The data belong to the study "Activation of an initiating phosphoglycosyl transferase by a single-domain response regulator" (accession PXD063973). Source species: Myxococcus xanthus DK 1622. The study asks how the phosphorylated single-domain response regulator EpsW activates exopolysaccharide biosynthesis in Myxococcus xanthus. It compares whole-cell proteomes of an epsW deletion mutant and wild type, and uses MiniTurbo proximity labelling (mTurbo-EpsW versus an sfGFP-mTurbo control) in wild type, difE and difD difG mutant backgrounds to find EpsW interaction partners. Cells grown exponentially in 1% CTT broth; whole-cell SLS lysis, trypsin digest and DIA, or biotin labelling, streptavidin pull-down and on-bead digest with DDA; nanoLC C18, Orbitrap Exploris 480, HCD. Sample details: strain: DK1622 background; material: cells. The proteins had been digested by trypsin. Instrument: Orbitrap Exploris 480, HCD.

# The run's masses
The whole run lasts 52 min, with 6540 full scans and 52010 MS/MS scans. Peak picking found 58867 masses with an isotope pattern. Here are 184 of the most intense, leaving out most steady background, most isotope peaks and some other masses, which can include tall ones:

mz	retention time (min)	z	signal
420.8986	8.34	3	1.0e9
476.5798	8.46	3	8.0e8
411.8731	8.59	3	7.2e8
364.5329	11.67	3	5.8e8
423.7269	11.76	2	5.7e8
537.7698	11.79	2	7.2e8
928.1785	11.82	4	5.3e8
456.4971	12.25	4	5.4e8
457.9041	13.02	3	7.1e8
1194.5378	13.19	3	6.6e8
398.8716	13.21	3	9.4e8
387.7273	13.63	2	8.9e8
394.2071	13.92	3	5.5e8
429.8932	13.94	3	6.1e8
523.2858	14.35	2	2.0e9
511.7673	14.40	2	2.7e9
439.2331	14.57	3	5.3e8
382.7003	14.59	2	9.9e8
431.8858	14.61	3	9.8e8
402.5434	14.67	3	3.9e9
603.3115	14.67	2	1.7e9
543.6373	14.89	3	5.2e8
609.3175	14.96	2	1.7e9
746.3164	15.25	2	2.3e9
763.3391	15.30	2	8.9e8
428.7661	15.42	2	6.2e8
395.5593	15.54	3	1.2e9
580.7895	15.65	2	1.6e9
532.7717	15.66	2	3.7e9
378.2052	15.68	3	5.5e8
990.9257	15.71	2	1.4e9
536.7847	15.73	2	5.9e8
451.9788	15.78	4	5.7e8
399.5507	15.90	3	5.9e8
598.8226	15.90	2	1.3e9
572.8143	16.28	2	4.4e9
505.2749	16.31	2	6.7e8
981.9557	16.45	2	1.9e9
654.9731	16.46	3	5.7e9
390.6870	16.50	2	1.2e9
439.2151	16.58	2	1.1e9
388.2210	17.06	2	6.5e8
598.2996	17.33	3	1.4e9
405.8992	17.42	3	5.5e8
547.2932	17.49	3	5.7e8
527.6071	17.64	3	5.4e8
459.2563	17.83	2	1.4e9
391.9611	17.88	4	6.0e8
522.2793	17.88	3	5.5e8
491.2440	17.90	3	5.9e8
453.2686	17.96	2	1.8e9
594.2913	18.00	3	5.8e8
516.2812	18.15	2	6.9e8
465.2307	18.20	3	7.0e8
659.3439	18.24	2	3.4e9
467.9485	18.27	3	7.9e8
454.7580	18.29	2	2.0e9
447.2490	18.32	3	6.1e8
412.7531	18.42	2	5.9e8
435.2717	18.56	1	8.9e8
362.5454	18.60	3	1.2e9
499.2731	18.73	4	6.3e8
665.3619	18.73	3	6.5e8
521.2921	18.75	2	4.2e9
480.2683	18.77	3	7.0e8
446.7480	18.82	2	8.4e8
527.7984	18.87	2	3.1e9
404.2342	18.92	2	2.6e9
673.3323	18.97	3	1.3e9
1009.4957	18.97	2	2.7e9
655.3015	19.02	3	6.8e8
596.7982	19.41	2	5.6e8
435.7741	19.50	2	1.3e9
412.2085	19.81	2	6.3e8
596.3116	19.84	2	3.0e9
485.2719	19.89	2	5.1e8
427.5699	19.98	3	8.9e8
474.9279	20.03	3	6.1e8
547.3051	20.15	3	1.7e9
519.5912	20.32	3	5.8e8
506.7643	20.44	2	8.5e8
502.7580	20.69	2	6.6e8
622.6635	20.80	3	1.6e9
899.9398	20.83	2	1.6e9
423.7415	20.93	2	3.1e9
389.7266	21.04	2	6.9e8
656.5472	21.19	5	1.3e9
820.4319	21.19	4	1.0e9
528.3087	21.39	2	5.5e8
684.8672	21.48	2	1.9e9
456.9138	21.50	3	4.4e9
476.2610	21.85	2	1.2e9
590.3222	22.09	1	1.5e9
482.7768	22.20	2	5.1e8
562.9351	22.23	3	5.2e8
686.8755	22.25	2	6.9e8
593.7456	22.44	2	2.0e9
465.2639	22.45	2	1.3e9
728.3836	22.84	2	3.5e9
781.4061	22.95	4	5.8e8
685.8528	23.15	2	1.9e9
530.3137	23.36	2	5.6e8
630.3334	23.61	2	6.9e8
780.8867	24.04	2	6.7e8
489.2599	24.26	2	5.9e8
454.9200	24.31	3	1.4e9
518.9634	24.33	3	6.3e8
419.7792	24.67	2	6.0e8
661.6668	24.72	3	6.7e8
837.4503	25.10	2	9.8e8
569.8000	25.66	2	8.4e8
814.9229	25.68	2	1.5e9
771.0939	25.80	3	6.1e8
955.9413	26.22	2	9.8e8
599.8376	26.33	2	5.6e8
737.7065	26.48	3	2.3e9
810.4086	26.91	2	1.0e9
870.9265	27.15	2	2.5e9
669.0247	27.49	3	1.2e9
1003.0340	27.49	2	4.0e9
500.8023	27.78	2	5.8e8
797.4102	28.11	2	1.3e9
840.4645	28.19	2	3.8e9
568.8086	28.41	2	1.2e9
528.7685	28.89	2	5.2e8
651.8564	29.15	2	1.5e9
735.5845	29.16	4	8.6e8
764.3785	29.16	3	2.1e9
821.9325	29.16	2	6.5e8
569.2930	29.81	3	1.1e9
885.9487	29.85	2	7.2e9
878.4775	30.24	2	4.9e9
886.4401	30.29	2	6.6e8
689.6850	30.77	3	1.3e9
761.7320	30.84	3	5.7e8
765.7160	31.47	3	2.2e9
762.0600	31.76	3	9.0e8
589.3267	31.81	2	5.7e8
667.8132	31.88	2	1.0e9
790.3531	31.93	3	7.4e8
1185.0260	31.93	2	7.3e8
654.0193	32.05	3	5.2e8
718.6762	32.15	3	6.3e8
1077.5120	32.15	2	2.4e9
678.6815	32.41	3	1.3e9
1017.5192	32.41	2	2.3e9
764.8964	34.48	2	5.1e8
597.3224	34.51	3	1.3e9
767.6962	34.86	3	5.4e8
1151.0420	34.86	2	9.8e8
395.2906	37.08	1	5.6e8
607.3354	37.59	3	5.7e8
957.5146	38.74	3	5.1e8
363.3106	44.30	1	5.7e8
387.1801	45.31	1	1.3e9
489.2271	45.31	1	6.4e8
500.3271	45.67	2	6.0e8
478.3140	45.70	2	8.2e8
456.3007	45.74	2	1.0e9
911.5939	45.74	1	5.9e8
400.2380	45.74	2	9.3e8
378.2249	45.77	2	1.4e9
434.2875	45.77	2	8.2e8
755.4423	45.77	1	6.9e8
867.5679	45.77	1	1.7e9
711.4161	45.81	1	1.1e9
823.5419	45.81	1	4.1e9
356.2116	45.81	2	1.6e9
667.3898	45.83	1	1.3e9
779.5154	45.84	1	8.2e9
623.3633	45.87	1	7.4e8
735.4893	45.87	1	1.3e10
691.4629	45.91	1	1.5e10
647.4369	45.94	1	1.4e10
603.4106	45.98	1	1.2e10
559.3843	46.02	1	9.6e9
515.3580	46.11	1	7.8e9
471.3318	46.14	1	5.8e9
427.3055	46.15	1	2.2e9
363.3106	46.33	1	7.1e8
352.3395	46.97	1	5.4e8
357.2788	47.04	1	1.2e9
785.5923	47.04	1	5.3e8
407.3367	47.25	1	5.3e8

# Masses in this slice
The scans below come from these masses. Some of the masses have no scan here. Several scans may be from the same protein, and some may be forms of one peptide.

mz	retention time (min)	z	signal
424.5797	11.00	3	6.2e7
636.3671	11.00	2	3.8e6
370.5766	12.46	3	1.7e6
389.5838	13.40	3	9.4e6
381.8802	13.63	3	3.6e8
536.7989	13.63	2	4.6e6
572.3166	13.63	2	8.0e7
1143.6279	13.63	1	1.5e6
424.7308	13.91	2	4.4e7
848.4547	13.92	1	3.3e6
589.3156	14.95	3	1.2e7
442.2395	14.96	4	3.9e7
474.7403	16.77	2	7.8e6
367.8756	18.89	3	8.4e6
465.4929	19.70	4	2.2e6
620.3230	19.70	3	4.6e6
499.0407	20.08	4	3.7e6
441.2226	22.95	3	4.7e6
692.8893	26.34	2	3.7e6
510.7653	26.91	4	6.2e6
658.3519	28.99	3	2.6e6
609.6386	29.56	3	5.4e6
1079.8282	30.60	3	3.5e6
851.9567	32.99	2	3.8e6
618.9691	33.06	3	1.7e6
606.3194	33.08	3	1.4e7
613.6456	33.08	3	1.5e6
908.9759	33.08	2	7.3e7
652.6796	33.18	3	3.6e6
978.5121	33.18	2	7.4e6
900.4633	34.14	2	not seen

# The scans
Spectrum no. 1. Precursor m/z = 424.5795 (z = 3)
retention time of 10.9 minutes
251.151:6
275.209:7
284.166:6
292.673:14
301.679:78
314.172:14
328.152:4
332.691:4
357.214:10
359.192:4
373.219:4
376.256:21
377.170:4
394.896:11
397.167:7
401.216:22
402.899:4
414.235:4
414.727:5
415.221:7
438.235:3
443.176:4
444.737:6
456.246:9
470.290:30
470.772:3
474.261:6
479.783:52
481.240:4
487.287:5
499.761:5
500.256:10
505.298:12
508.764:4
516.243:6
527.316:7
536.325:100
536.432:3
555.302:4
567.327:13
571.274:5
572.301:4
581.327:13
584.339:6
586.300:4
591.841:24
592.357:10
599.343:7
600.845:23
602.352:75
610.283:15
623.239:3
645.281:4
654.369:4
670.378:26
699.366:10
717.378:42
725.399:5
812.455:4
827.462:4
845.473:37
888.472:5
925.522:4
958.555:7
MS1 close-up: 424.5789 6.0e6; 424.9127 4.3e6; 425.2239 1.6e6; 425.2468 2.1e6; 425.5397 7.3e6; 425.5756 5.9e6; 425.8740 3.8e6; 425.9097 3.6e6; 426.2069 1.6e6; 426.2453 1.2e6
Labelled peaks: y2 +KK (275.209), y3 +T (376.256), y4 +E (505.298), y5 +P (602.352), y5(2+) (301.679), y6 +D (717.378), y6(2+) (359.192), y7 +K (845.473), y8 +L (958.555), y8(2+) (479.783), y9(2+) +L (536.325), y10(2+) +E (600.845), b3 +AEL (314.172), b6 +LKD (670.378), y4-18 (487.287), y5-18 (584.339), y5-18(2+) (292.673), y6-18 (699.366), y7-18 (827.462), y7-18(2+) (414.235), y7-17(2+) (414.727), y8-18(2+) (470.772), y9-18(2+) (527.316), y10-18(2+) (591.841), internal PET (328.152), internal DPET (443.176), internal PETK (456.246)
Top hit: AELLKDPETKK
P(correct): 99%
Protein: Uncharacterized protein (MXAN_7390, Q1CVS6)
Further peaks fit a co-eluting peptide: VKEC(+57.02)IEDPER, charge 3, m/z 425.54; its peaks: b3 (357.214), y3 (401.216), y4 (516.243), y5 (645.281)

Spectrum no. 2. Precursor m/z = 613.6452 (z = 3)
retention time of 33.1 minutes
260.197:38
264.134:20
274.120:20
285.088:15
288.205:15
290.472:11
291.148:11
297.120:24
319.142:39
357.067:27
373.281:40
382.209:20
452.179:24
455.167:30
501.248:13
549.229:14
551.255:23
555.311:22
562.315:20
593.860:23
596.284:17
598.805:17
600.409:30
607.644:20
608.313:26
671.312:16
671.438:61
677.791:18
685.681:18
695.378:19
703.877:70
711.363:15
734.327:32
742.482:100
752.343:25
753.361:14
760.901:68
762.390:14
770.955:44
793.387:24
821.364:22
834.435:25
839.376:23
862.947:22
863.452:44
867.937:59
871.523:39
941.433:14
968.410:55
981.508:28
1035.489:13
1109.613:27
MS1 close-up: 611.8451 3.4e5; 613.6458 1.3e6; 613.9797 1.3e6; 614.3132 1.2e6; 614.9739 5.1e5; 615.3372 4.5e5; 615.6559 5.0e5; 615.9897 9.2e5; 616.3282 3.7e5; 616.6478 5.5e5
Labelled peaks: no assignments
Top hit: no peptide assigned

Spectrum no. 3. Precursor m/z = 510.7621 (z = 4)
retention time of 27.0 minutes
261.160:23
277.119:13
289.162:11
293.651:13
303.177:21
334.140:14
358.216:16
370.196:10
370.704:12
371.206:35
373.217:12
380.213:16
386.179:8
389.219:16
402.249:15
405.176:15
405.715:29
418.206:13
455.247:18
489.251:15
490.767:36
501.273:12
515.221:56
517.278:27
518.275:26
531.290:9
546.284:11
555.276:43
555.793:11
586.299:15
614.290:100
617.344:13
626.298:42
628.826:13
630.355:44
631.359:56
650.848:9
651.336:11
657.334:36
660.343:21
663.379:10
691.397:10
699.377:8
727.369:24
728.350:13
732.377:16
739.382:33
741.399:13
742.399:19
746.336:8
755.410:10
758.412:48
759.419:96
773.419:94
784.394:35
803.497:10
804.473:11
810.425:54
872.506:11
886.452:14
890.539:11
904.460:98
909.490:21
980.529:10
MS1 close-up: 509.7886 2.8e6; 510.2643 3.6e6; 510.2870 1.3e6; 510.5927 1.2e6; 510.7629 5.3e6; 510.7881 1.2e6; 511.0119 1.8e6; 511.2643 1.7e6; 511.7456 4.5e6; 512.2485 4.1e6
Labelled peaks: y3 +GAR (303.177), y4 +D (418.206), y6 +AH (626.298), y7 +L (739.382), y7(2+) (370.196), y8 +A (810.425), y8(2+) (405.715), y9 +V (909.490), y9(2+) (455.247), y10 +A (980.529), y10(2+) (490.767), y12(2+) +FE (628.826), y13(2+) +G (657.334), b4 (386.179), b5 +E (515.221), b6 +V (614.290), b7 +L (727.369), b8 +G (784.394), b13(2+) (651.336), y11-18(2+) (546.284), a7 (699.377), internal GFE (334.140), internal GFEA (405.176)
Top hit: GRGDEVLGFEAVALAHDGAR
P(correct): 99%
Protein: Lipoprotein (MXAN_6225, Q1CZ17)
Further peaks fit a co-eluting peptide: FLQLDLNR, charge 2, m/z 509.79; its peaks: b2 (261.160), y2 (289.162), b3 (389.219), y3 (402.249), y5 (630.355), y6 (758.412)

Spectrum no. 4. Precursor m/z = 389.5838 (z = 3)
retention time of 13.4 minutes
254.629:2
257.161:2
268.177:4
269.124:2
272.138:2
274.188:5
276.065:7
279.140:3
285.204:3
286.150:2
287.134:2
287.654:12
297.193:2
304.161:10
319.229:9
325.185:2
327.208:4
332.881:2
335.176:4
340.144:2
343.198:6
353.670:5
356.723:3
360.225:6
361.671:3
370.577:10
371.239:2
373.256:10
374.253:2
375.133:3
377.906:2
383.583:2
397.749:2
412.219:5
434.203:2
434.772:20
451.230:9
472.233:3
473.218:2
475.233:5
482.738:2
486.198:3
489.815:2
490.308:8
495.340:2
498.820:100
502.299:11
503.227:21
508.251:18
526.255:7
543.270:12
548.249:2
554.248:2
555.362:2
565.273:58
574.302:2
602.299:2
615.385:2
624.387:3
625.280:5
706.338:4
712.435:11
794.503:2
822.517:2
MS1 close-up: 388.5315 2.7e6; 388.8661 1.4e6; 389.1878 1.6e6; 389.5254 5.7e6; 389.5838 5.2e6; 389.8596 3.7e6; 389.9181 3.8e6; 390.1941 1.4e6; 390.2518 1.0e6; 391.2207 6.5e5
Labelled peaks: y2 +VR (274.188), y3 +V (373.256), y4 +E (502.299), y5 +I (615.385), y6 +P (712.435), y6(2+) (356.723), y7(2+) +R (434.772), y8(2+) +K (498.820), y8(3+) (332.881), y9(2+) +L (555.362), y9(3+) (370.577), b7(2+) (397.749), y2-17 (257.161), y8-18(2+) (489.815), y8-17(2+) (490.308), p-18(3+) (383.583), internal LKRP (495.340)
Top hit: GLKRPIEVVR
P(correct): 99%
Protein: Uncharacterized protein (MXAN_7390, Q1CVS6)
Further peaks fit a co-eluting peptide: KVDC(+57.02)VGGFER, charge 3, m/z 389.53; its peaks: y2 (304.161), b3 (343.198), y3 (451.230), b4 (503.227), y4 (508.251), y5 (565.273), b5 (602.299)

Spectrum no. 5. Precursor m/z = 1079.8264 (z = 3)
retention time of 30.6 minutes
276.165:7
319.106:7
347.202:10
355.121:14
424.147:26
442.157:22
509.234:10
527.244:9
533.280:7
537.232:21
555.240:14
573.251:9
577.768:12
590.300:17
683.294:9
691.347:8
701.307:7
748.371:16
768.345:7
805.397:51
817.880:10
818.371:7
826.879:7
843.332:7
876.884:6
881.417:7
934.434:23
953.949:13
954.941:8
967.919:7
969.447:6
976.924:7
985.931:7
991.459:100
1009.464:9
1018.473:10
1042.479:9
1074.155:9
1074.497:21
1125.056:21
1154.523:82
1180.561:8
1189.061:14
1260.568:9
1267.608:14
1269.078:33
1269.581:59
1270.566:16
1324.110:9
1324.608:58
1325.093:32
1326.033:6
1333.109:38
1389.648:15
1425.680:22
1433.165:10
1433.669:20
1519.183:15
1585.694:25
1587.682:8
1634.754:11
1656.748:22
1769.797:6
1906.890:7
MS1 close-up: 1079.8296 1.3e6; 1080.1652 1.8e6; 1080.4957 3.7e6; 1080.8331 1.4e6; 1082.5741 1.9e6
Labelled peaks: y2 +TR (276.165), y3 +A (347.202), y4 +W (533.280), y5 +G (590.300), y6 +T (691.347), y7 +G (748.371), y8 +G (805.397), y9 +E (934.434), y10 +G (991.459), y11 +Y (1154.523), y11(2+) (577.768), y12 +L (1267.608), y13 +G (1324.608), y14 +T (1425.680), y15 +C(+57.02) (1585.694), y16 +A (1656.748), y17 +L (1769.797), y18 +H (1906.890), y18(2+) (953.949), y20(2+) +LQ (1074.497), y21(2+) +T (1125.056), y22(2+) +Q (1189.061), y23(2+) +C(+57.02) (1269.078), y24(2+) +Q (1333.109), y25(2+) +I (1389.648), y26(2+) +S (1433.165), y28(2+) +N(+0.98)G (1519.183), b6 (573.251), b7 +Q (701.307), b15(2+) (826.879), b18(2+) +C(+57.02)TG (985.931), b19(2+) +L (1042.479), y17-17(2+) (876.884), y19-17(2+) (1009.464), y22-17(2+) (1180.561), y23-17(2+) (1260.568), y24-18(2+) (1324.110), b4-18 (355.121), b5-18 (442.157), b6-18 (555.240), b7-18 (683.294), b8-18 (843.332), b15-18 (1634.754), b15-18(2+) (817.880), b15-17(2+) (818.371), b18-18(2+) (976.924), p-17(3+) (1074.155), internal C(+57.02)TG (319.106), y23(2+) M+1 (1269.581), y26(2+) M+1 (1433.669)
Top hit: EAN(+0.98)GSIQC(+57.02)QTLQHLAC(+57.02)TGLYGEGGTGWATR
P(correct): 95%
Protein: Lipoprotein (MXAN_6225, Q1CZ17)

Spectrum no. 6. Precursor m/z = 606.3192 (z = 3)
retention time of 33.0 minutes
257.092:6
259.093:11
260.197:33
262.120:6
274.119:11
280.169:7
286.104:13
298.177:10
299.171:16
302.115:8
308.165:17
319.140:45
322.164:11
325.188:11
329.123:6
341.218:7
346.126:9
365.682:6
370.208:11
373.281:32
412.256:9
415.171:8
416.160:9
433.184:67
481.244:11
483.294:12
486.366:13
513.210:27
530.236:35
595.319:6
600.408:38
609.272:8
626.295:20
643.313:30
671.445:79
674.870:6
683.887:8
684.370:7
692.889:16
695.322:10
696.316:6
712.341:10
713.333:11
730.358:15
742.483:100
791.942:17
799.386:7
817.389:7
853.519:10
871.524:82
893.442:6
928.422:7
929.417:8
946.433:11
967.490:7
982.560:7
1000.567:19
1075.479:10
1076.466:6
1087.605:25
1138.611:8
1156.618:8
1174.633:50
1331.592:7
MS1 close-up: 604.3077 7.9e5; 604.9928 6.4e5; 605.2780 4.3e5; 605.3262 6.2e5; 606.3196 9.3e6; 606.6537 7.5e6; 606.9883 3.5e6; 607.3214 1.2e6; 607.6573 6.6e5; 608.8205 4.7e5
Labelled peaks: y2 +IK (260.197), y3 +L (373.281), y4 +I (486.366), y5 +N (600.408), y6 +A (671.445), y7 +A (742.483), y8 +E (871.524), y9 +E (1000.567), y10 +S (1087.605), y11 +S (1174.633), y13(2+) +PL (692.889), b3 +NGF (319.140), b4 +N (433.184), b5 +P (530.236), b7 +LS (730.358), b8 +S (817.389), b9 +E (946.433), b10 +E (1075.479), b13 +AAN (1331.592), y8-18 (853.519), y9-18 (982.560), y11-18 (1156.618), y13-18(2+) (683.887), y13-17(2+) (684.370), b3-17 (302.115), b4-18 (415.171), b4-17 (416.160), b5-17 (513.210), b6-17 (626.295), b7-18 (712.341), b7-17 (713.333), b9-18 (928.422), internal EE (259.093), internal FN (262.120), internal PLS-18 (280.169), internal PLS (298.177), internal ANI (299.171), internal NPL (325.188), internal NIL (341.218), internal SEE (346.126), internal AANI (370.208), internal ANIL (412.256)
Top hit: NGFNPLSSEEAANILIK
P(correct): 99%
Protein: Uncharacterized protein (MXAN_7390, Q1CVS6)

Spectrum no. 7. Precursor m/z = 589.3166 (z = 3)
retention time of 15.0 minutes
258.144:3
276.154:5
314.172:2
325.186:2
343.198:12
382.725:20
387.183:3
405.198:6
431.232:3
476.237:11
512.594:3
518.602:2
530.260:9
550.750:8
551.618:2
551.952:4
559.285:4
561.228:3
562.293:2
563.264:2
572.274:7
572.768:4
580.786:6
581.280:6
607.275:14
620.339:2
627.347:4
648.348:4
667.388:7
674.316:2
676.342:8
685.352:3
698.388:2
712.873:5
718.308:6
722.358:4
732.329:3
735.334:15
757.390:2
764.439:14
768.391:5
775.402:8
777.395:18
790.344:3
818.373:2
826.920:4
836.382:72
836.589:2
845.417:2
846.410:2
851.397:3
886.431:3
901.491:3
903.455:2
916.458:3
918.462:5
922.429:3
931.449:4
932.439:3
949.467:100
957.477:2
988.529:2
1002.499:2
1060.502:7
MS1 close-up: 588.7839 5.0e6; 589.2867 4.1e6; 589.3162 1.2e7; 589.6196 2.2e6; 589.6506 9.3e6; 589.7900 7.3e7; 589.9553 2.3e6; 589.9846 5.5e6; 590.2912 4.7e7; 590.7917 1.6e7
Labelled peaks: y6 (667.388), y7 +P (764.439), y7(2+) (382.725), y8 +H (901.491), y9 +S (988.529), y12(2+) +GHL (648.348), y13(2+) +E (712.873), y14(2+) +E (777.395), y14(3+) (518.602), y15(2+) +V (826.920), y15(3+) (551.618), b9 (1002.499), y14-18(2+) (768.391), y15(3+) M+1 (551.952)
Top hit: LVEEGHLSHPPAQVPR
P(correct): 99%
Protein: Lipoprotein (MXAN_6225, Q1CZ17)
Further peaks fit a co-eluting peptide: TQITQMAEEK, charge 2, m/z 589.79; its peaks: y2 (276.154), b3 (343.198), y3 (405.198), y4 (476.237), y5 (607.275), y6 (735.334), y7 (836.382), y8 (949.467)

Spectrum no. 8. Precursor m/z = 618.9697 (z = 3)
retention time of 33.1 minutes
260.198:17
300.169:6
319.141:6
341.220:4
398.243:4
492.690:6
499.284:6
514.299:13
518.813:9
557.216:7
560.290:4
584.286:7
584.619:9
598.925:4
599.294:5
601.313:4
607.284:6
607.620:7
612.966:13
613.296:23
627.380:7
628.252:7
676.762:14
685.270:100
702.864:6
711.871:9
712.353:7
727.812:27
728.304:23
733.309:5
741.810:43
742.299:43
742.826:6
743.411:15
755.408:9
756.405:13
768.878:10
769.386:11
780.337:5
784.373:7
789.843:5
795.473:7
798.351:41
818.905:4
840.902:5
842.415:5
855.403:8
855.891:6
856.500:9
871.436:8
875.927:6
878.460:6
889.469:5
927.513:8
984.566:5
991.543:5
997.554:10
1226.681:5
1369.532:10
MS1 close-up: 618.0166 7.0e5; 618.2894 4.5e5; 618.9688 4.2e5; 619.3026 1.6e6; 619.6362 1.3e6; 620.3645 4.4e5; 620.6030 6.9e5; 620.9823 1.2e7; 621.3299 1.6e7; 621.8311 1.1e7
Labelled peaks: y2 +IK (260.198), y13(2+) (711.871), y14(2+) +N (768.878), y15(2+) +F (842.415), b3 +NGF (319.141), b13 (1369.532), y13-18(2+) (702.864), b7-18 (712.353), p-18(3+) (612.966), p-17(3+) (613.296), y14(2+) M+1 (769.386)
Top hit: NGFNPLSSEEAANILIK + a calcium ion in place of two protons (+37.947 Da) (site open)
P(correct): 40%
Protein: Uncharacterized protein (MXAN_7390, Q1CVS6), if the peptide is right

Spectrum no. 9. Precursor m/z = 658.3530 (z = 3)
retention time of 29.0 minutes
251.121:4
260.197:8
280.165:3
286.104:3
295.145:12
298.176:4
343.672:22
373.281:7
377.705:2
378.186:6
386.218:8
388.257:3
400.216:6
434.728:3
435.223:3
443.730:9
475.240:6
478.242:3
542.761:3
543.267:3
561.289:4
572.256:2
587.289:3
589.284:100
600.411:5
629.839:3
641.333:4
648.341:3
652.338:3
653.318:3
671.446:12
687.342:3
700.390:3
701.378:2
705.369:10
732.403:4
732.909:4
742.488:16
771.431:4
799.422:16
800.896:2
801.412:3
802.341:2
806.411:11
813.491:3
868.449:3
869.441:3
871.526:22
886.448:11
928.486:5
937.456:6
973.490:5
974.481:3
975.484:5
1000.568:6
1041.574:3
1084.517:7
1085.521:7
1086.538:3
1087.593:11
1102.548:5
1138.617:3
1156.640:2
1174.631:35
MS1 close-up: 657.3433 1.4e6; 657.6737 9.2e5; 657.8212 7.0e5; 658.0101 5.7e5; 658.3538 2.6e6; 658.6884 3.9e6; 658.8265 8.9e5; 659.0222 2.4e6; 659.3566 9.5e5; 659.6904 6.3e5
Against scan 6, the neutral mass is about 156.10 Da heavier. The peaks in common include that scan's y3, y5, y6, y7, y8, y9, y10 and y11. Shifted by that mass: that scan's b3 to 475.240 (b4 here), b4 to 589.284 (b5 here), b7 to 886.448 (b8 here), b8 to 973.490 (b9 here).
Labelled peaks: y2 +IK (260.197), y3 +L (373.281), y5 +NI (600.411), y6 +A (671.446), y7 +A (742.488), y8 +E (871.526), y9 +E (1000.568), y10 +S (1087.593), y11 +S (1174.631), b4 (475.240), b5 +N (589.284), b5(2+) (295.145), b6(2+) +P (343.672), b7 +L (799.422), b7(2+) (400.216), b8 +S (886.448), b8(2+) (443.730), b9 +S (973.490), b15(2+) (800.896), b5-17 (572.256), b8-18 (868.449), b8-18(2+) (434.728), b8-17(2+) (435.223), b9-18(2+) (478.242), b10-18 (1084.517), b10-18(2+) (542.761), a5 (561.289), a7 (771.431), internal PLS-18 (280.165), internal PLS (298.176), b10-18(2+) M+1 (543.267), b10-18 M+1 (1085.521)
Top hit: RNGFNPLSSEEAANILIK
P(correct): 99%
Protein: Uncharacterized protein (MXAN_7390, Q1CVS6)

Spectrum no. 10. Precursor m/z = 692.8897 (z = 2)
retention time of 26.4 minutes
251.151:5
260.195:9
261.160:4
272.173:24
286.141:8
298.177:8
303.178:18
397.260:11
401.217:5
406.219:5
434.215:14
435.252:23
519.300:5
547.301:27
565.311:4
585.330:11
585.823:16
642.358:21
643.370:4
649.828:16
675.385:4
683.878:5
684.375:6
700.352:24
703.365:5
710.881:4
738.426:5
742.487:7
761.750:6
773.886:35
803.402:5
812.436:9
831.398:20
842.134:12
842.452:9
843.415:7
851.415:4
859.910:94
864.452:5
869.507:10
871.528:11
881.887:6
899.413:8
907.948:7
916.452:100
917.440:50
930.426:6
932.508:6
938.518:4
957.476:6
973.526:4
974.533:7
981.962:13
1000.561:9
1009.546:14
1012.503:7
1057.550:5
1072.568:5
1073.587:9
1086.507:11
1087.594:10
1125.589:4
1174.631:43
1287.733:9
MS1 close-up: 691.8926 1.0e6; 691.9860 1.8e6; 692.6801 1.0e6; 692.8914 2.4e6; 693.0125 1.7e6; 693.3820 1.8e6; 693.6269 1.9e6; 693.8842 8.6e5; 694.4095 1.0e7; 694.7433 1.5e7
Against scan 6, this peptide measures about 432.17 Da lighter. Recurring here: that scan's y2, y7, y8, y9, y10 and y11. Shifted by that mass: that scan's b13 to 899.413 (b9 here).
Labelled peaks: y2 +IK (260.195), y7 (742.487), y8 +E (871.528), y9 +E (1000.561), y10 +S (1087.594), y11 +S (1174.631), y12 +L (1287.733), b3 +PLS (298.177), b9 (899.413), b10 +I (1012.503), b11 +L (1125.589), p-18(2+) (683.878), p-17(2+) (684.375)
Top hit: PLSSEEAANILIK
P(correct): 99%
Protein: Uncharacterized protein (MXAN_7390, Q1CVS6)

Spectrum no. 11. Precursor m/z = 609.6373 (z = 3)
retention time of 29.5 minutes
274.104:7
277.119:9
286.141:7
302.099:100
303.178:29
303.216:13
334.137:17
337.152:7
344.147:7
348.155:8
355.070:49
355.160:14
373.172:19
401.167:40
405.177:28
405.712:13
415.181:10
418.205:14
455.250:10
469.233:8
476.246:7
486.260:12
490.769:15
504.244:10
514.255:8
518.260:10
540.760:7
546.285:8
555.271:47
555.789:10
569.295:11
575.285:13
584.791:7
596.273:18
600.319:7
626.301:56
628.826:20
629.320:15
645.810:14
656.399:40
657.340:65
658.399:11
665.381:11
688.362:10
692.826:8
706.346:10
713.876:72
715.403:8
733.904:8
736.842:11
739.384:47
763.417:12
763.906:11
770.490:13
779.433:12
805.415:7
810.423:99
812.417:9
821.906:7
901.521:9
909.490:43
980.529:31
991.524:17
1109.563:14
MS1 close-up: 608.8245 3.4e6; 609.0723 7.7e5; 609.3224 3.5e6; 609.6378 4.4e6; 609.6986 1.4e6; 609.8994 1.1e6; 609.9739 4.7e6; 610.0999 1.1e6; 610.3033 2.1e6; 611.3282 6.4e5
Relative to scan 3, the neutral mass is about 213.13 Da lighter. Shared peaks include scan 3's y8, y8(2+), y9, y9(2+), y10, y10(2+), y12(2+) and y13(2+). Moved by the same mass: scan 3's b5 to 302.099 (b3 here), b6 to 401.167 (b4 here).
Labelled peaks: y3 +GAR (303.178), y4 +D (418.205), y5 +H (555.271), y6 +A (626.301), y7 +L (739.384), y8 +A (810.423), y8(2+) (405.712), y9 +V (909.490), y9(2+) (455.250), y10 +A (980.529), y10(2+) (490.769), y11 +E (1109.563), y12(2+) +F (628.826), y13(2+) +G (657.340), y14(2+) +L (713.876), y15(2+) +V (763.417), b3 +GDE (302.099), b4 +V (401.167), b5 +L (514.255), y11-18(2+) (546.285), a3 (274.104), a4 (373.172), a5 (486.260), internal FE (277.119), internal GFE (334.137), internal DEV (344.147), internal FEA (348.155), internal GFEA (405.177)
Top hit: GDEVLGFEAVALAHDGAR
P(correct): 99%
Protein: Lipoprotein (MXAN_6225, Q1CZ17)

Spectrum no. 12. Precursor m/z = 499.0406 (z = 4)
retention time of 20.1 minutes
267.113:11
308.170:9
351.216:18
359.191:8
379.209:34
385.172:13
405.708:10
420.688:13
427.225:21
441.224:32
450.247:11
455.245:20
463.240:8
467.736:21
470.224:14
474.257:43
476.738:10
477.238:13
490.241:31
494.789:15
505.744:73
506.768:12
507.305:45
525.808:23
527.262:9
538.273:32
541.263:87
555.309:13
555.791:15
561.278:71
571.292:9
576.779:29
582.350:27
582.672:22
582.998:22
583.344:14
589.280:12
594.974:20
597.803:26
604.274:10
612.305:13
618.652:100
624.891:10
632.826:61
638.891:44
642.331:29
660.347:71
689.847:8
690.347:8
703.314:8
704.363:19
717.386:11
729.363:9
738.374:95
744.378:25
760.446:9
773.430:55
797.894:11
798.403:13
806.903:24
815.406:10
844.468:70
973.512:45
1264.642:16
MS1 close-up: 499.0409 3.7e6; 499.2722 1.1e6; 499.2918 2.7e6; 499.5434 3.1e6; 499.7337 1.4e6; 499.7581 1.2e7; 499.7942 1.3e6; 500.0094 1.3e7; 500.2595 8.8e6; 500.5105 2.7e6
Labelled peaks: y4 (474.257), y5 +D (589.280), y6 +K (717.386), y6(2+) (359.191), b9(2+) (525.808), b10(2+) +L (582.350), b11(2+) +L (638.891), b13(2+) +KD (760.446), b13(3+) (507.305), b15(3+) +PE (582.672), p-17(4+) (494.789)
Top hit: RPIEVVRAELLKDPETK
P(correct): 90%
Protein: Uncharacterized protein (MXAN_7390, Q1CVS6)
Further peaks fit a co-eluting peptide: AAAAVHPNPGHEALVAWER, charge 4, m/z 499.76; its peaks: y3 (490.241), y4 (561.278), y5 (660.347), y6 (773.430), y7 (844.468), y8 (973.512), y11 (1264.642)

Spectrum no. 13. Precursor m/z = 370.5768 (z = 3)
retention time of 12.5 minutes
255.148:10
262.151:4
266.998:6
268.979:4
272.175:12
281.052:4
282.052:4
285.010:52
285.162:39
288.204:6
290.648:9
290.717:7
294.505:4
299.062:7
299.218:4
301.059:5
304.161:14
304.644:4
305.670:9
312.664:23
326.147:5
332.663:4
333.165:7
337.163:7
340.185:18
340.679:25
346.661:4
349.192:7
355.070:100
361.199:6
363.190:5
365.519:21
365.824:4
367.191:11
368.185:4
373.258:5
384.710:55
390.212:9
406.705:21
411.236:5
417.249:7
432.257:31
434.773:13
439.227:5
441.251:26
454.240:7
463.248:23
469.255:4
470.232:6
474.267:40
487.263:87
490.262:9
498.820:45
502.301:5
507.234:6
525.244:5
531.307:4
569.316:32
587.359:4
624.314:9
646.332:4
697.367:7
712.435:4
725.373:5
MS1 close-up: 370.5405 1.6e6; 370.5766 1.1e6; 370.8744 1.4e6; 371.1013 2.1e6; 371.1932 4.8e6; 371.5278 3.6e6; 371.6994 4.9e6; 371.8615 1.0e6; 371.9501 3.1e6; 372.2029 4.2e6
Compared with scan 4, the neutral mass is about 57.02 Da lighter. Shared peaks include scan 4's y3, y4, y6, y7(2+) and y8(2+).
Labelled peaks: y3 +VVR (373.258), y4 +E (502.301), y6 +PI (712.435), y7(2+) +R (434.773), y8(2+) +K (498.820)
Top hit: LKRPIEVVR
P(correct): 75%
Protein: Uncharacterized protein (MXAN_7390, Q1CVS6), if the peptide is right

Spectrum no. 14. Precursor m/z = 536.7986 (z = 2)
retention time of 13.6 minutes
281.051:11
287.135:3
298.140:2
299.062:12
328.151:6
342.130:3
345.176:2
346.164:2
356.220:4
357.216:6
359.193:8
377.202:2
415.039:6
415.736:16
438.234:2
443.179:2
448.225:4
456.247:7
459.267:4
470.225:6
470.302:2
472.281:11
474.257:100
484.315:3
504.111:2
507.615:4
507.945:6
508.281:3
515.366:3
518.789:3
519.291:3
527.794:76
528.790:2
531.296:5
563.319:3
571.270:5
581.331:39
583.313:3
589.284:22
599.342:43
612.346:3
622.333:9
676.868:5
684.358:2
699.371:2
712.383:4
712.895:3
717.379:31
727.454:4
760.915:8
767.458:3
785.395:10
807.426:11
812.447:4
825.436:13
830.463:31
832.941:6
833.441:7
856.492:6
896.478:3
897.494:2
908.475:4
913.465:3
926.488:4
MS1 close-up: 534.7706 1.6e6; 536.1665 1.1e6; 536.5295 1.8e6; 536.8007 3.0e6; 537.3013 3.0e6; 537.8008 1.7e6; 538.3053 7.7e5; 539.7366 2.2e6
Against scan 12, the neutral mass is about 920.55 Da lighter. Recurring here: scan 12's y4, y5, y6 and y6(2+).
Labelled peaks: y3 +ETK (377.202), y4 +P (474.257), y5 +D (589.284), y6 +K (717.379), y6(2+) (359.193), y7 +L (830.463), y7(2+) (415.736), y8(2+) +L (472.281), b3 +ELL (356.220), b4 +K (484.315), b5 +D (599.342), b7 +PE (825.436), b8 +T (926.488), y4-18 (456.247), y5-18 (571.270), y6-18 (699.371), y7-18 (812.447), b5-18 (581.331), b7-18 (807.426), b8-18 (908.475), p-18(2+) (527.794), internal PET (328.151), internal DPE (342.130), internal LKD (357.216), internal DPET (443.179), internal KDPE (470.225)
Top hit: ELLKDPETK
P(correct): 99%
Protein: Uncharacterized protein (MXAN_7390, Q1CVS6)

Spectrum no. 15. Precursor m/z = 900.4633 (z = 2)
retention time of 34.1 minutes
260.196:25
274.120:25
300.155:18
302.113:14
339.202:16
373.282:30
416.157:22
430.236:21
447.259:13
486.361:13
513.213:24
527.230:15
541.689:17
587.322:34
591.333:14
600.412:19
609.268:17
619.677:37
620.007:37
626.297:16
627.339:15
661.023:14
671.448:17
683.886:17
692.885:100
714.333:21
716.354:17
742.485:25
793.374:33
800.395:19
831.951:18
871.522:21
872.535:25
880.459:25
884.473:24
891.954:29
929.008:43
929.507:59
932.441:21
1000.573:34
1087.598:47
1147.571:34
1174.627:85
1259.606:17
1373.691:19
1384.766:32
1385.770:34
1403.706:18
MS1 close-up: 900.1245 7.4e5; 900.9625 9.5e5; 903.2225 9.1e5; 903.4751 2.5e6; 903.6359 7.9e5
Compared with scan 6, the neutral mass is about 17.02 Da lighter. Shared peaks include scan 6's y5, y6, y7, y8, y9, y10, y11 and y13(2+). Shifted by that mass: scan 6's b3 to 302.113, b4 to 416.157, b5 to 513.213.
Labelled peaks: y2 +IK (260.196), y3 +L (373.282), y4 +I (486.361), y5 +N (600.412), y6 +A (671.448), y7 +A (742.485), y8 +E (871.522), y9 +E (1000.573), y10 +S (1087.598), y11 +S (1174.627), y13 +PL (1384.766), y13(2+) (692.885), b3 +N(-17.03)GF (302.113), b4 +N (416.157), b5 +P (513.213), b6 +L (626.297), y13-18(2+) (683.886), b6-17 (609.268), a3 (274.120), p-17(2+) (891.954), y13 M+1 (1385.770)
Top hit: N(-17.03)GFNPLSSEEAANILIK
P(correct): 55%
Other contenders: NGFN(-17.03)PLSSEEAANILIK (15%)
Protein: Uncharacterized protein (MXAN_7390, Q1CVS6), if the peptide is right

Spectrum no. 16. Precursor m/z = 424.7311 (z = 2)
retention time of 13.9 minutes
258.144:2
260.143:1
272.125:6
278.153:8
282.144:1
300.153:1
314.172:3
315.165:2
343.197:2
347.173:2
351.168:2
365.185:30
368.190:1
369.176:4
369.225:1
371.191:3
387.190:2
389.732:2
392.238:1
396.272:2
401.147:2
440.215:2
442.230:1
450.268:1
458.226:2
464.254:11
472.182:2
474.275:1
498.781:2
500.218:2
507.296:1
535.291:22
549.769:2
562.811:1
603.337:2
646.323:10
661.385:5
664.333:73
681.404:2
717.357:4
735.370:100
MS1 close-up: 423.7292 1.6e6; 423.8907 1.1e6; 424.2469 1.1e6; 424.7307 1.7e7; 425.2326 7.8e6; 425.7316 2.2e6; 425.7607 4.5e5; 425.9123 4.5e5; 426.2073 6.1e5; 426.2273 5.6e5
Labelled peaks: y2 +MK (278.153), y3 +S (365.185), y4 +V (464.254), y5 +A (535.291), y6 +E (664.333), y7 +A (735.370), y7(2+) (368.190), b3 +IAE (314.172), y2-18 (260.143), y3-18 (347.173), y6-18 (646.323), y7-18 (717.357), internal AVS (258.144), internal AEA (272.125), internal EAV-18 (282.144), internal EAV (300.153), internal AEAV (371.191), internal EAVS (387.190)
Top hit: IAEAVSMK
P(correct): 99%
Protein: Uncharacterized protein (MXAN_7390, Q1CVS6)

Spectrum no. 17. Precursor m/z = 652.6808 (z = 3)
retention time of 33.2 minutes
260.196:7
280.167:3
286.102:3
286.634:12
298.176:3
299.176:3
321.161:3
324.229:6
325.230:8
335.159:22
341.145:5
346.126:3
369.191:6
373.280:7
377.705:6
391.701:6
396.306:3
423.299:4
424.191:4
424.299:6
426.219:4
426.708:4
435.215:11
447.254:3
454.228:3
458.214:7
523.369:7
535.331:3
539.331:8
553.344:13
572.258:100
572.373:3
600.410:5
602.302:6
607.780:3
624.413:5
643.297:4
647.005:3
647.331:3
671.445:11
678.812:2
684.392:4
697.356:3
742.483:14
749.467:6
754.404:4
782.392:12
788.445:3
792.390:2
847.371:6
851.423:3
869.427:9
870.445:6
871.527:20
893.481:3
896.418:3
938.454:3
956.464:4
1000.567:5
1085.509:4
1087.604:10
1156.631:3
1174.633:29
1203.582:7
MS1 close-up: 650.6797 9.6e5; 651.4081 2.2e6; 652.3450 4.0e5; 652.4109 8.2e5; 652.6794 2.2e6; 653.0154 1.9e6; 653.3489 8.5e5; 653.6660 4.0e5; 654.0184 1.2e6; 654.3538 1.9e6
Against scan 9, the neutral mass is about 17.02 Da lighter. The peaks in common include that scan's y3, y5, y6, y7, y8, y9, y10 and y11. Moved by the same mass, divided by the ion's charge: that scan's b4 to 458.214, b5 to 572.258, b5(2+) to 286.634, b6(2+) to 335.159, b7 to 782.392.
Labelled peaks: y2 +IK (260.196), y3 +L (373.280), y5 +NI (600.410), y6 +A (671.445), y7 +A (742.483), y8 +E (871.527), y9 +E (1000.567), y10 +S (1087.604), y11 +S (1174.633), b4 (458.214), b5 +N (572.258), b5(2+) (286.634), b6(2+) +P (335.159), b7 +L (782.392), b7(2+) (391.701), b8 +S (869.427), b8(2+) (435.215), b9 +S (956.464), b10 +E (1085.509), b11(2+) +E (607.780), b12(2+) +A (643.297), b13(2+) +A (678.812), y11-18 (1156.631), b8-18 (851.423), b8-17(2+) (426.708), b9-18 (938.454), a7 (754.404), p-17(3+) (647.005), internal PLS-18 (280.167), internal PLS (298.176), internal SEE (346.126)
Top hit: RN(-17.03)GFNPLSSEEAANILIK
P(correct): 60%
Other contenders: RNGFN(-17.03)PLSSEEAANILIK (10%)
Protein: Uncharacterized protein (MXAN_7390, Q1CVS6), if the peptide is right

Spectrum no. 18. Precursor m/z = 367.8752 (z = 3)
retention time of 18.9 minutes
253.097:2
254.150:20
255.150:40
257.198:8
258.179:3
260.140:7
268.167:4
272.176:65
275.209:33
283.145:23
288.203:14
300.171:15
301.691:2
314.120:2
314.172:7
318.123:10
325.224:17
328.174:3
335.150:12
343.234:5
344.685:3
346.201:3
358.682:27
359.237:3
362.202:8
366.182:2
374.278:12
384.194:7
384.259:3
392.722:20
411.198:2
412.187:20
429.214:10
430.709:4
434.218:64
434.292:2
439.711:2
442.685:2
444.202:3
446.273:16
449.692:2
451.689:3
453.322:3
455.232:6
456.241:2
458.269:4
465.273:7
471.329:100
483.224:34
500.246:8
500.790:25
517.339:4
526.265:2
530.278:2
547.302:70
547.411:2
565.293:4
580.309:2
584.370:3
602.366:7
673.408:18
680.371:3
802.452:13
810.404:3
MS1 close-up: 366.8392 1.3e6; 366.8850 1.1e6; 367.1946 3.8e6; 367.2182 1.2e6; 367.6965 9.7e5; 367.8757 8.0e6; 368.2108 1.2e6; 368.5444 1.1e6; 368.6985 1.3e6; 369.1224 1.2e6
Labelled peaks: y2 +KK (275.209), y3 +V (374.278), y4 +P (471.329), y5 +M (602.366), y5(2+) (301.691), y6 +A (673.408), y7 +E (802.452), y8(2+) +I (458.269), b2 +WI (300.171), b3 +E (429.214), b4 +A (500.246), y2-18 (257.198), y2-17 (258.179), y4-18 (453.322), y7-18(2+) (392.722), a2 (272.176), p-17(3+) (362.202), internal IEA (314.172), internal PVK (325.224)
Top hit: WIEAMPVKK
P(correct): 99%
Protein: Lipoprotein (MXAN_6225, Q1CZ17)

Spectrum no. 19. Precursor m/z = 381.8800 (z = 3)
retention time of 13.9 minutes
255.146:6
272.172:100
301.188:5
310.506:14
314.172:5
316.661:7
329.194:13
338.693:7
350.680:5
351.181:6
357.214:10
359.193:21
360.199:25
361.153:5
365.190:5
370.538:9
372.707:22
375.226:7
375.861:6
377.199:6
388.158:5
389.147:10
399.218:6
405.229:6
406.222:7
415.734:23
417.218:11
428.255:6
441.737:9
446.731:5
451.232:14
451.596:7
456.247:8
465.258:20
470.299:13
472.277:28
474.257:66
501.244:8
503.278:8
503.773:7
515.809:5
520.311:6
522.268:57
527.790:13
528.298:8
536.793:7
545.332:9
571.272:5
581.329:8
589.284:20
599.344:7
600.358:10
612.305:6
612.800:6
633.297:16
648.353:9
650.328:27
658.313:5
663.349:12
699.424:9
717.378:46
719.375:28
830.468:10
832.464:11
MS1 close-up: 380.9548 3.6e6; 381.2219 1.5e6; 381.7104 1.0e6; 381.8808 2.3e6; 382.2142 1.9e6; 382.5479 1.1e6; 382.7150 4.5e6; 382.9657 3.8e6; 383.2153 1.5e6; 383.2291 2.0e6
Compared with scan 14, this peptide measures about 71.04 Da heavier. The two peak together, so the shorter may have broken off the longer in the ion source. The peaks in common include scan 14's y3, y4, y5, y6, y6(2+), y7, y7(2+) and y8(2+).
Labelled peaks: y3 +ETK (377.199), y4 +P (474.257), y5 +D (589.284), y6 +K (717.378), y6(2+) (359.193), y7 +L (830.468), y7(2+) (415.734), y8(2+) +L (472.277), y9(2+) +E (536.793), b3 +AEL (314.172), y4-18 (456.247), y5-18 (571.272), y6-17(2+) (350.680), y9-18(2+) (527.790), internal LKD (357.214), internal LLKD (470.299)
Top hit: AELLKDPETK
P(correct): 99%
Protein: Uncharacterized protein (MXAN_7390, Q1CVS6)

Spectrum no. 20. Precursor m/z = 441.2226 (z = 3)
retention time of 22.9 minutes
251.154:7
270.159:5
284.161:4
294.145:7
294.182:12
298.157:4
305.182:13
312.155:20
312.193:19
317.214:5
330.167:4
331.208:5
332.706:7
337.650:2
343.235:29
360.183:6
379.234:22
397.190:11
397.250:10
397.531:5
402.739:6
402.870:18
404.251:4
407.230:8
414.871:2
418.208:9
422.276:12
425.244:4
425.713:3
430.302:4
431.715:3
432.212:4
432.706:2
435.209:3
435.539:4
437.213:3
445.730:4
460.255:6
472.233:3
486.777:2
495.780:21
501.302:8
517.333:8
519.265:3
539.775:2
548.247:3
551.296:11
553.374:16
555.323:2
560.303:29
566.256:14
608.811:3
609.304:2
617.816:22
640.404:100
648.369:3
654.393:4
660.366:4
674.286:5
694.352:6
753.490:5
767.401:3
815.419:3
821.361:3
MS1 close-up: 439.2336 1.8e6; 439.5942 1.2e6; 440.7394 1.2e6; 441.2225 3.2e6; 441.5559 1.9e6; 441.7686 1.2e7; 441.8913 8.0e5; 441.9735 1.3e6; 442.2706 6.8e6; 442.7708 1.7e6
Labelled peaks: y3 +GTK (305.182), y4 +V (404.251), y5 +P (501.302), y5(2+) (251.154), y6 +F (648.369), y7(2+) +R (402.739), y8(2+) +W (495.780), y9(2+) +E (560.303), y10(2+) +D (617.816), b5 (674.286), b5(2+) (337.650), b6 +F (821.361), y8-18(2+) (486.777), y9-18(2+) (551.296), y10-18(2+) (608.811), y10-17(2+) (609.304), p-17(3+) (435.539), internal EWR (472.233)
Top hit: SDEWRFPVGTK
P(correct): 99%
Protein: Lipoprotein (MXAN_6225, Q1CZ17)
Further peaks fit a co-eluting peptide: ELSLPPVK, charge 2, m/z 441.77; its peaks: b3 (330.167), y3 (343.235), y5 (553.374), y6 (640.404), y7 (753.490)

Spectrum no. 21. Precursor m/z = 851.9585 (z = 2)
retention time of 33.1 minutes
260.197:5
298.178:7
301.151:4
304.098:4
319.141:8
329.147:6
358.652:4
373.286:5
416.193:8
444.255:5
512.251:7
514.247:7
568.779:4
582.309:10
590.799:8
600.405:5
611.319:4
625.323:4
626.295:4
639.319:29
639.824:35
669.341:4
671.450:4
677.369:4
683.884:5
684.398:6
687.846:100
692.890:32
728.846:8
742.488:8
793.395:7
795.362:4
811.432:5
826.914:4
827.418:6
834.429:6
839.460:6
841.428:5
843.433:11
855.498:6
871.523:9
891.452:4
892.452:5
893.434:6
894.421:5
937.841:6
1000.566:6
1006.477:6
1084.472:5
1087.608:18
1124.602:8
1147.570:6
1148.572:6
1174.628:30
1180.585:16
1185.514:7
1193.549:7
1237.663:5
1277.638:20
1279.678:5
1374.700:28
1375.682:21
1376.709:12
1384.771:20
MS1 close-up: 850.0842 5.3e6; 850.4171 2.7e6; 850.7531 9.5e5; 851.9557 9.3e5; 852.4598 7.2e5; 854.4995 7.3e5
Relative to scan 6, this peptide measures about 114.03 Da lighter. Recurring here: that scan's y5, y6, y7, y8, y9, y10, y11 and y13(2+). Moved by the same mass: that scan's b5 to 416.193 (b4 here).
Labelled peaks: y2 +IK (260.197), y3 +L (373.286), y5 +NI (600.405), y6 +A (671.450), y7 +A (742.488), y8 +E (871.523), y9 +E (1000.566), y10 +S (1087.608), y11 +S (1174.628), y13 +PL (1384.771), y13(2+) (692.890), b3 +GFN (319.141), b4 +P (416.193), y13-18(2+) (683.884), b5-17 (512.251), p-17(2+) (843.433), internal PLS (298.178)
Top hit: GFNPLSSEEAANILIK
P(correct): 90%
Protein: Uncharacterized protein (MXAN_7390, Q1CVS6)

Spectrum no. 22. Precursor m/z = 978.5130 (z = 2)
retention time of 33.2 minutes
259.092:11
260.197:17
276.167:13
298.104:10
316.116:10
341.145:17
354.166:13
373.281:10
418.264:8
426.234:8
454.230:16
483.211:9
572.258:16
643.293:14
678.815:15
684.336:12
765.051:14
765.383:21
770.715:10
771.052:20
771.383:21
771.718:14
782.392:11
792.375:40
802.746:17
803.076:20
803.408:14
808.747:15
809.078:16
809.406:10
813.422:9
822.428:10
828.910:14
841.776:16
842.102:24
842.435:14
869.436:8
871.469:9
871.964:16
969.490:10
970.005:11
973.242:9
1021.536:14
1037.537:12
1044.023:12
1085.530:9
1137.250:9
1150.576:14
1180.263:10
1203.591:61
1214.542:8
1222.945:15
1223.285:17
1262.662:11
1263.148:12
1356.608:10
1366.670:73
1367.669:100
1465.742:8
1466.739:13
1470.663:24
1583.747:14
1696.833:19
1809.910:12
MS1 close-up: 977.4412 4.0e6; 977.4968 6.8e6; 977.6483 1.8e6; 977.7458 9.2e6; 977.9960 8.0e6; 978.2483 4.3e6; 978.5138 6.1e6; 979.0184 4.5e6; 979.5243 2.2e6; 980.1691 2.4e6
Labelled peaks: y2 +IK (260.197), y3 +L (373.281), b5 (572.258), b7 +PL (782.392), b8 +S (869.436), b11 +SEE (1214.542), b12(2+) +A (643.293), b13 +A (1356.608), b13(2+) (678.815), b14 +N (1470.663), b15 +I (1583.747), b15(2+) (792.375), b16 +L (1696.833), b17 +I (1809.910), p-17(2+) (970.005)
Top hit: RN(-17.03)GFNPLSSEEAANILIK
P(correct): 35%
Other contenders: RNGFN(-17.03)PLSSEEAANILIK (35%)
Protein: Uncharacterized protein (MXAN_7390, Q1CVS6), if the peptide is right

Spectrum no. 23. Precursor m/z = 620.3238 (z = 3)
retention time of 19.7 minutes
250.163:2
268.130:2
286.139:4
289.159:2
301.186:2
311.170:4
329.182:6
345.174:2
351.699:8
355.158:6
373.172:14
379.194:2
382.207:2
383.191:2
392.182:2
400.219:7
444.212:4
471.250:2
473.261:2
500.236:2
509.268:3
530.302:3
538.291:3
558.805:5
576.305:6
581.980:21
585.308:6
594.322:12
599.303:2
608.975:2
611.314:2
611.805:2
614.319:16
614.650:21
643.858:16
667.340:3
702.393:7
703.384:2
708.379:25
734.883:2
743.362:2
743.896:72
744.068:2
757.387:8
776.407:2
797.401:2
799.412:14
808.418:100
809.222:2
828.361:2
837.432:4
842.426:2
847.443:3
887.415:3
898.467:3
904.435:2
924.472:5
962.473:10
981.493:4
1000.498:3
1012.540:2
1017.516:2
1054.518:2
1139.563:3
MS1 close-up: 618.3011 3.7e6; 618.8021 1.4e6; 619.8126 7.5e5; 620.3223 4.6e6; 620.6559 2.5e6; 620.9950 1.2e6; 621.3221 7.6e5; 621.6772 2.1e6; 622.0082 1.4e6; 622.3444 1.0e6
Labelled peaks: y5 (702.393), y5(2+) (351.699), y8(2+) +ISD (509.268), y9(2+) +V (558.805), y10(2+) +A (594.322), y11(2+) +V (643.858), y12(2+) +E (708.379), y13(2+) +A (743.896), y14(2+) +E (808.418), y15(3+) +K (581.980), b3 +DKE (373.172), b4 +A (444.212), b7 +EVA (743.362), b8 +V (842.426), y6-18 (799.412), y7-17 (887.415), y8-17 (1000.498), b3-18 (355.158), b11-18 (1139.563), a3 (345.174), p-18(3+) (614.319), p-17(3+) (614.650), internal KEA-18 (311.170), internal KEA (329.182)
Top hit: DKEAEVAVISDEELRR
P(correct): 99%
Protein: Uncharacterized protein (MXAN_7390, Q1CVS6)

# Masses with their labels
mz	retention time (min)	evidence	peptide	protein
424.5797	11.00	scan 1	AELLKDPETKK	Uncharacterized protein (Q1CVS6)
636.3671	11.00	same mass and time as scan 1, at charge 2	AELLKDPETKK	Uncharacterized protein (Q1CVS6)
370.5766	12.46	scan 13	LKRPIEVVR (uncertain)	Uncharacterized protein (Q1CVS6), if the peptide is right
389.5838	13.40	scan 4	GLKRPIEVVR	Uncharacterized protein (Q1CVS6)
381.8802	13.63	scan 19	AELLKDPETK	Uncharacterized protein (Q1CVS6)
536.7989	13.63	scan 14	ELLKDPETK	Uncharacterized protein (Q1CVS6)
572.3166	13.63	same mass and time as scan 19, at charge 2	AELLKDPETK	Uncharacterized protein (Q1CVS6)
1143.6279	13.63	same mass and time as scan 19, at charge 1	AELLKDPETK	Uncharacterized protein (Q1CVS6)
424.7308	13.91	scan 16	IAEAVSMK	Uncharacterized protein (Q1CVS6)
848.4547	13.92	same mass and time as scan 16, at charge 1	IAEAVSMK	Uncharacterized protein (Q1CVS6)
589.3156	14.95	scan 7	LVEEGHLSHPPAQVPR	Lipoprotein (Q1CZ17)
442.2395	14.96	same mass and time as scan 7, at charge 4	LVEEGHLSHPPAQVPR	Lipoprotein (Q1CZ17)
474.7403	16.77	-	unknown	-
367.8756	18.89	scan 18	WIEAMPVKK	Lipoprotein (Q1CZ17)
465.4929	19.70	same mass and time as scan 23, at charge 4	DKEAEVAVISDEELRR	Uncharacterized protein (Q1CVS6)
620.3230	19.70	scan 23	DKEAEVAVISDEELRR	Uncharacterized protein (Q1CVS6)
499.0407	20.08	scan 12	RPIEVVRAELLKDPETK	Uncharacterized protein (Q1CVS6)
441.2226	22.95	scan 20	SDEWRFPVGTK	Lipoprotein (Q1CZ17)
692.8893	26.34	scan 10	PLSSEEAANILIK	Uncharacterized protein (Q1CVS6)
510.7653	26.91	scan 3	GRGDEVLGFEAVALAHDGAR	Lipoprotein (Q1CZ17)
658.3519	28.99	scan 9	RNGFNPLSSEEAANILIK	Uncharacterized protein (Q1CVS6)
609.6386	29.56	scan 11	GDEVLGFEAVALAHDGAR	Lipoprotein (Q1CZ17)
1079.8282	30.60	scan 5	EAN(+0.98)GSIQC(+57.02)QTLQHLAC(+57.02)TGLYGEGGTGWATR	Lipoprotein (Q1CZ17)
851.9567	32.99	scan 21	GFNPLSSEEAANILIK	Uncharacterized protein (Q1CVS6)
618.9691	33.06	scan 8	NGFNPLSSEEAANILIK and a calcium ion in place of two protons (+37.947 Da), position not fixed by the fragments (only a guess)	Uncharacterized protein (Q1CVS6), if the peptide is right
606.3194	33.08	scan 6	NGFNPLSSEEAANILIK	Uncharacterized protein (Q1CVS6)
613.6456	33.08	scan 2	unknown	-
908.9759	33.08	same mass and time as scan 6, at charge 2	NGFNPLSSEEAANILIK	Uncharacterized protein (Q1CVS6)
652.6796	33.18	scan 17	RN(-17.03)GFNPLSSEEAANILIK (uncertain)	Uncharacterized protein (Q1CVS6), if the peptide is right
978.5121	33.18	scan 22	RN(-17.03)GFNPLSSEEAANILIK (only a guess)	Uncharacterized protein (Q1CVS6), if the peptide is right
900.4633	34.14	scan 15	N(-17.03)GFNPLSSEEAANILIK (uncertain)	Uncharacterized protein (Q1CVS6), if the peptide is right

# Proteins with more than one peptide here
- Scans 1, 4, 6, 9, 10, 12, 14, 16, 19, 21 and 23: 11 peptides of Uncharacterized protein (MXAN_7390, Q1CVS6). These scans cover residues 33-61 and 77-109 of its 176 residues. Scans 8, 13, 15, 17 and 22 may belong here too.
- Scans 3, 5, 7, 11, 18 and 20: 6 peptides of Lipoprotein (MXAN_6225, Q1CZ17). These scans cover residues 53-82, 121-131, 200-219, 226-241 and 360-368 of its 370 residues.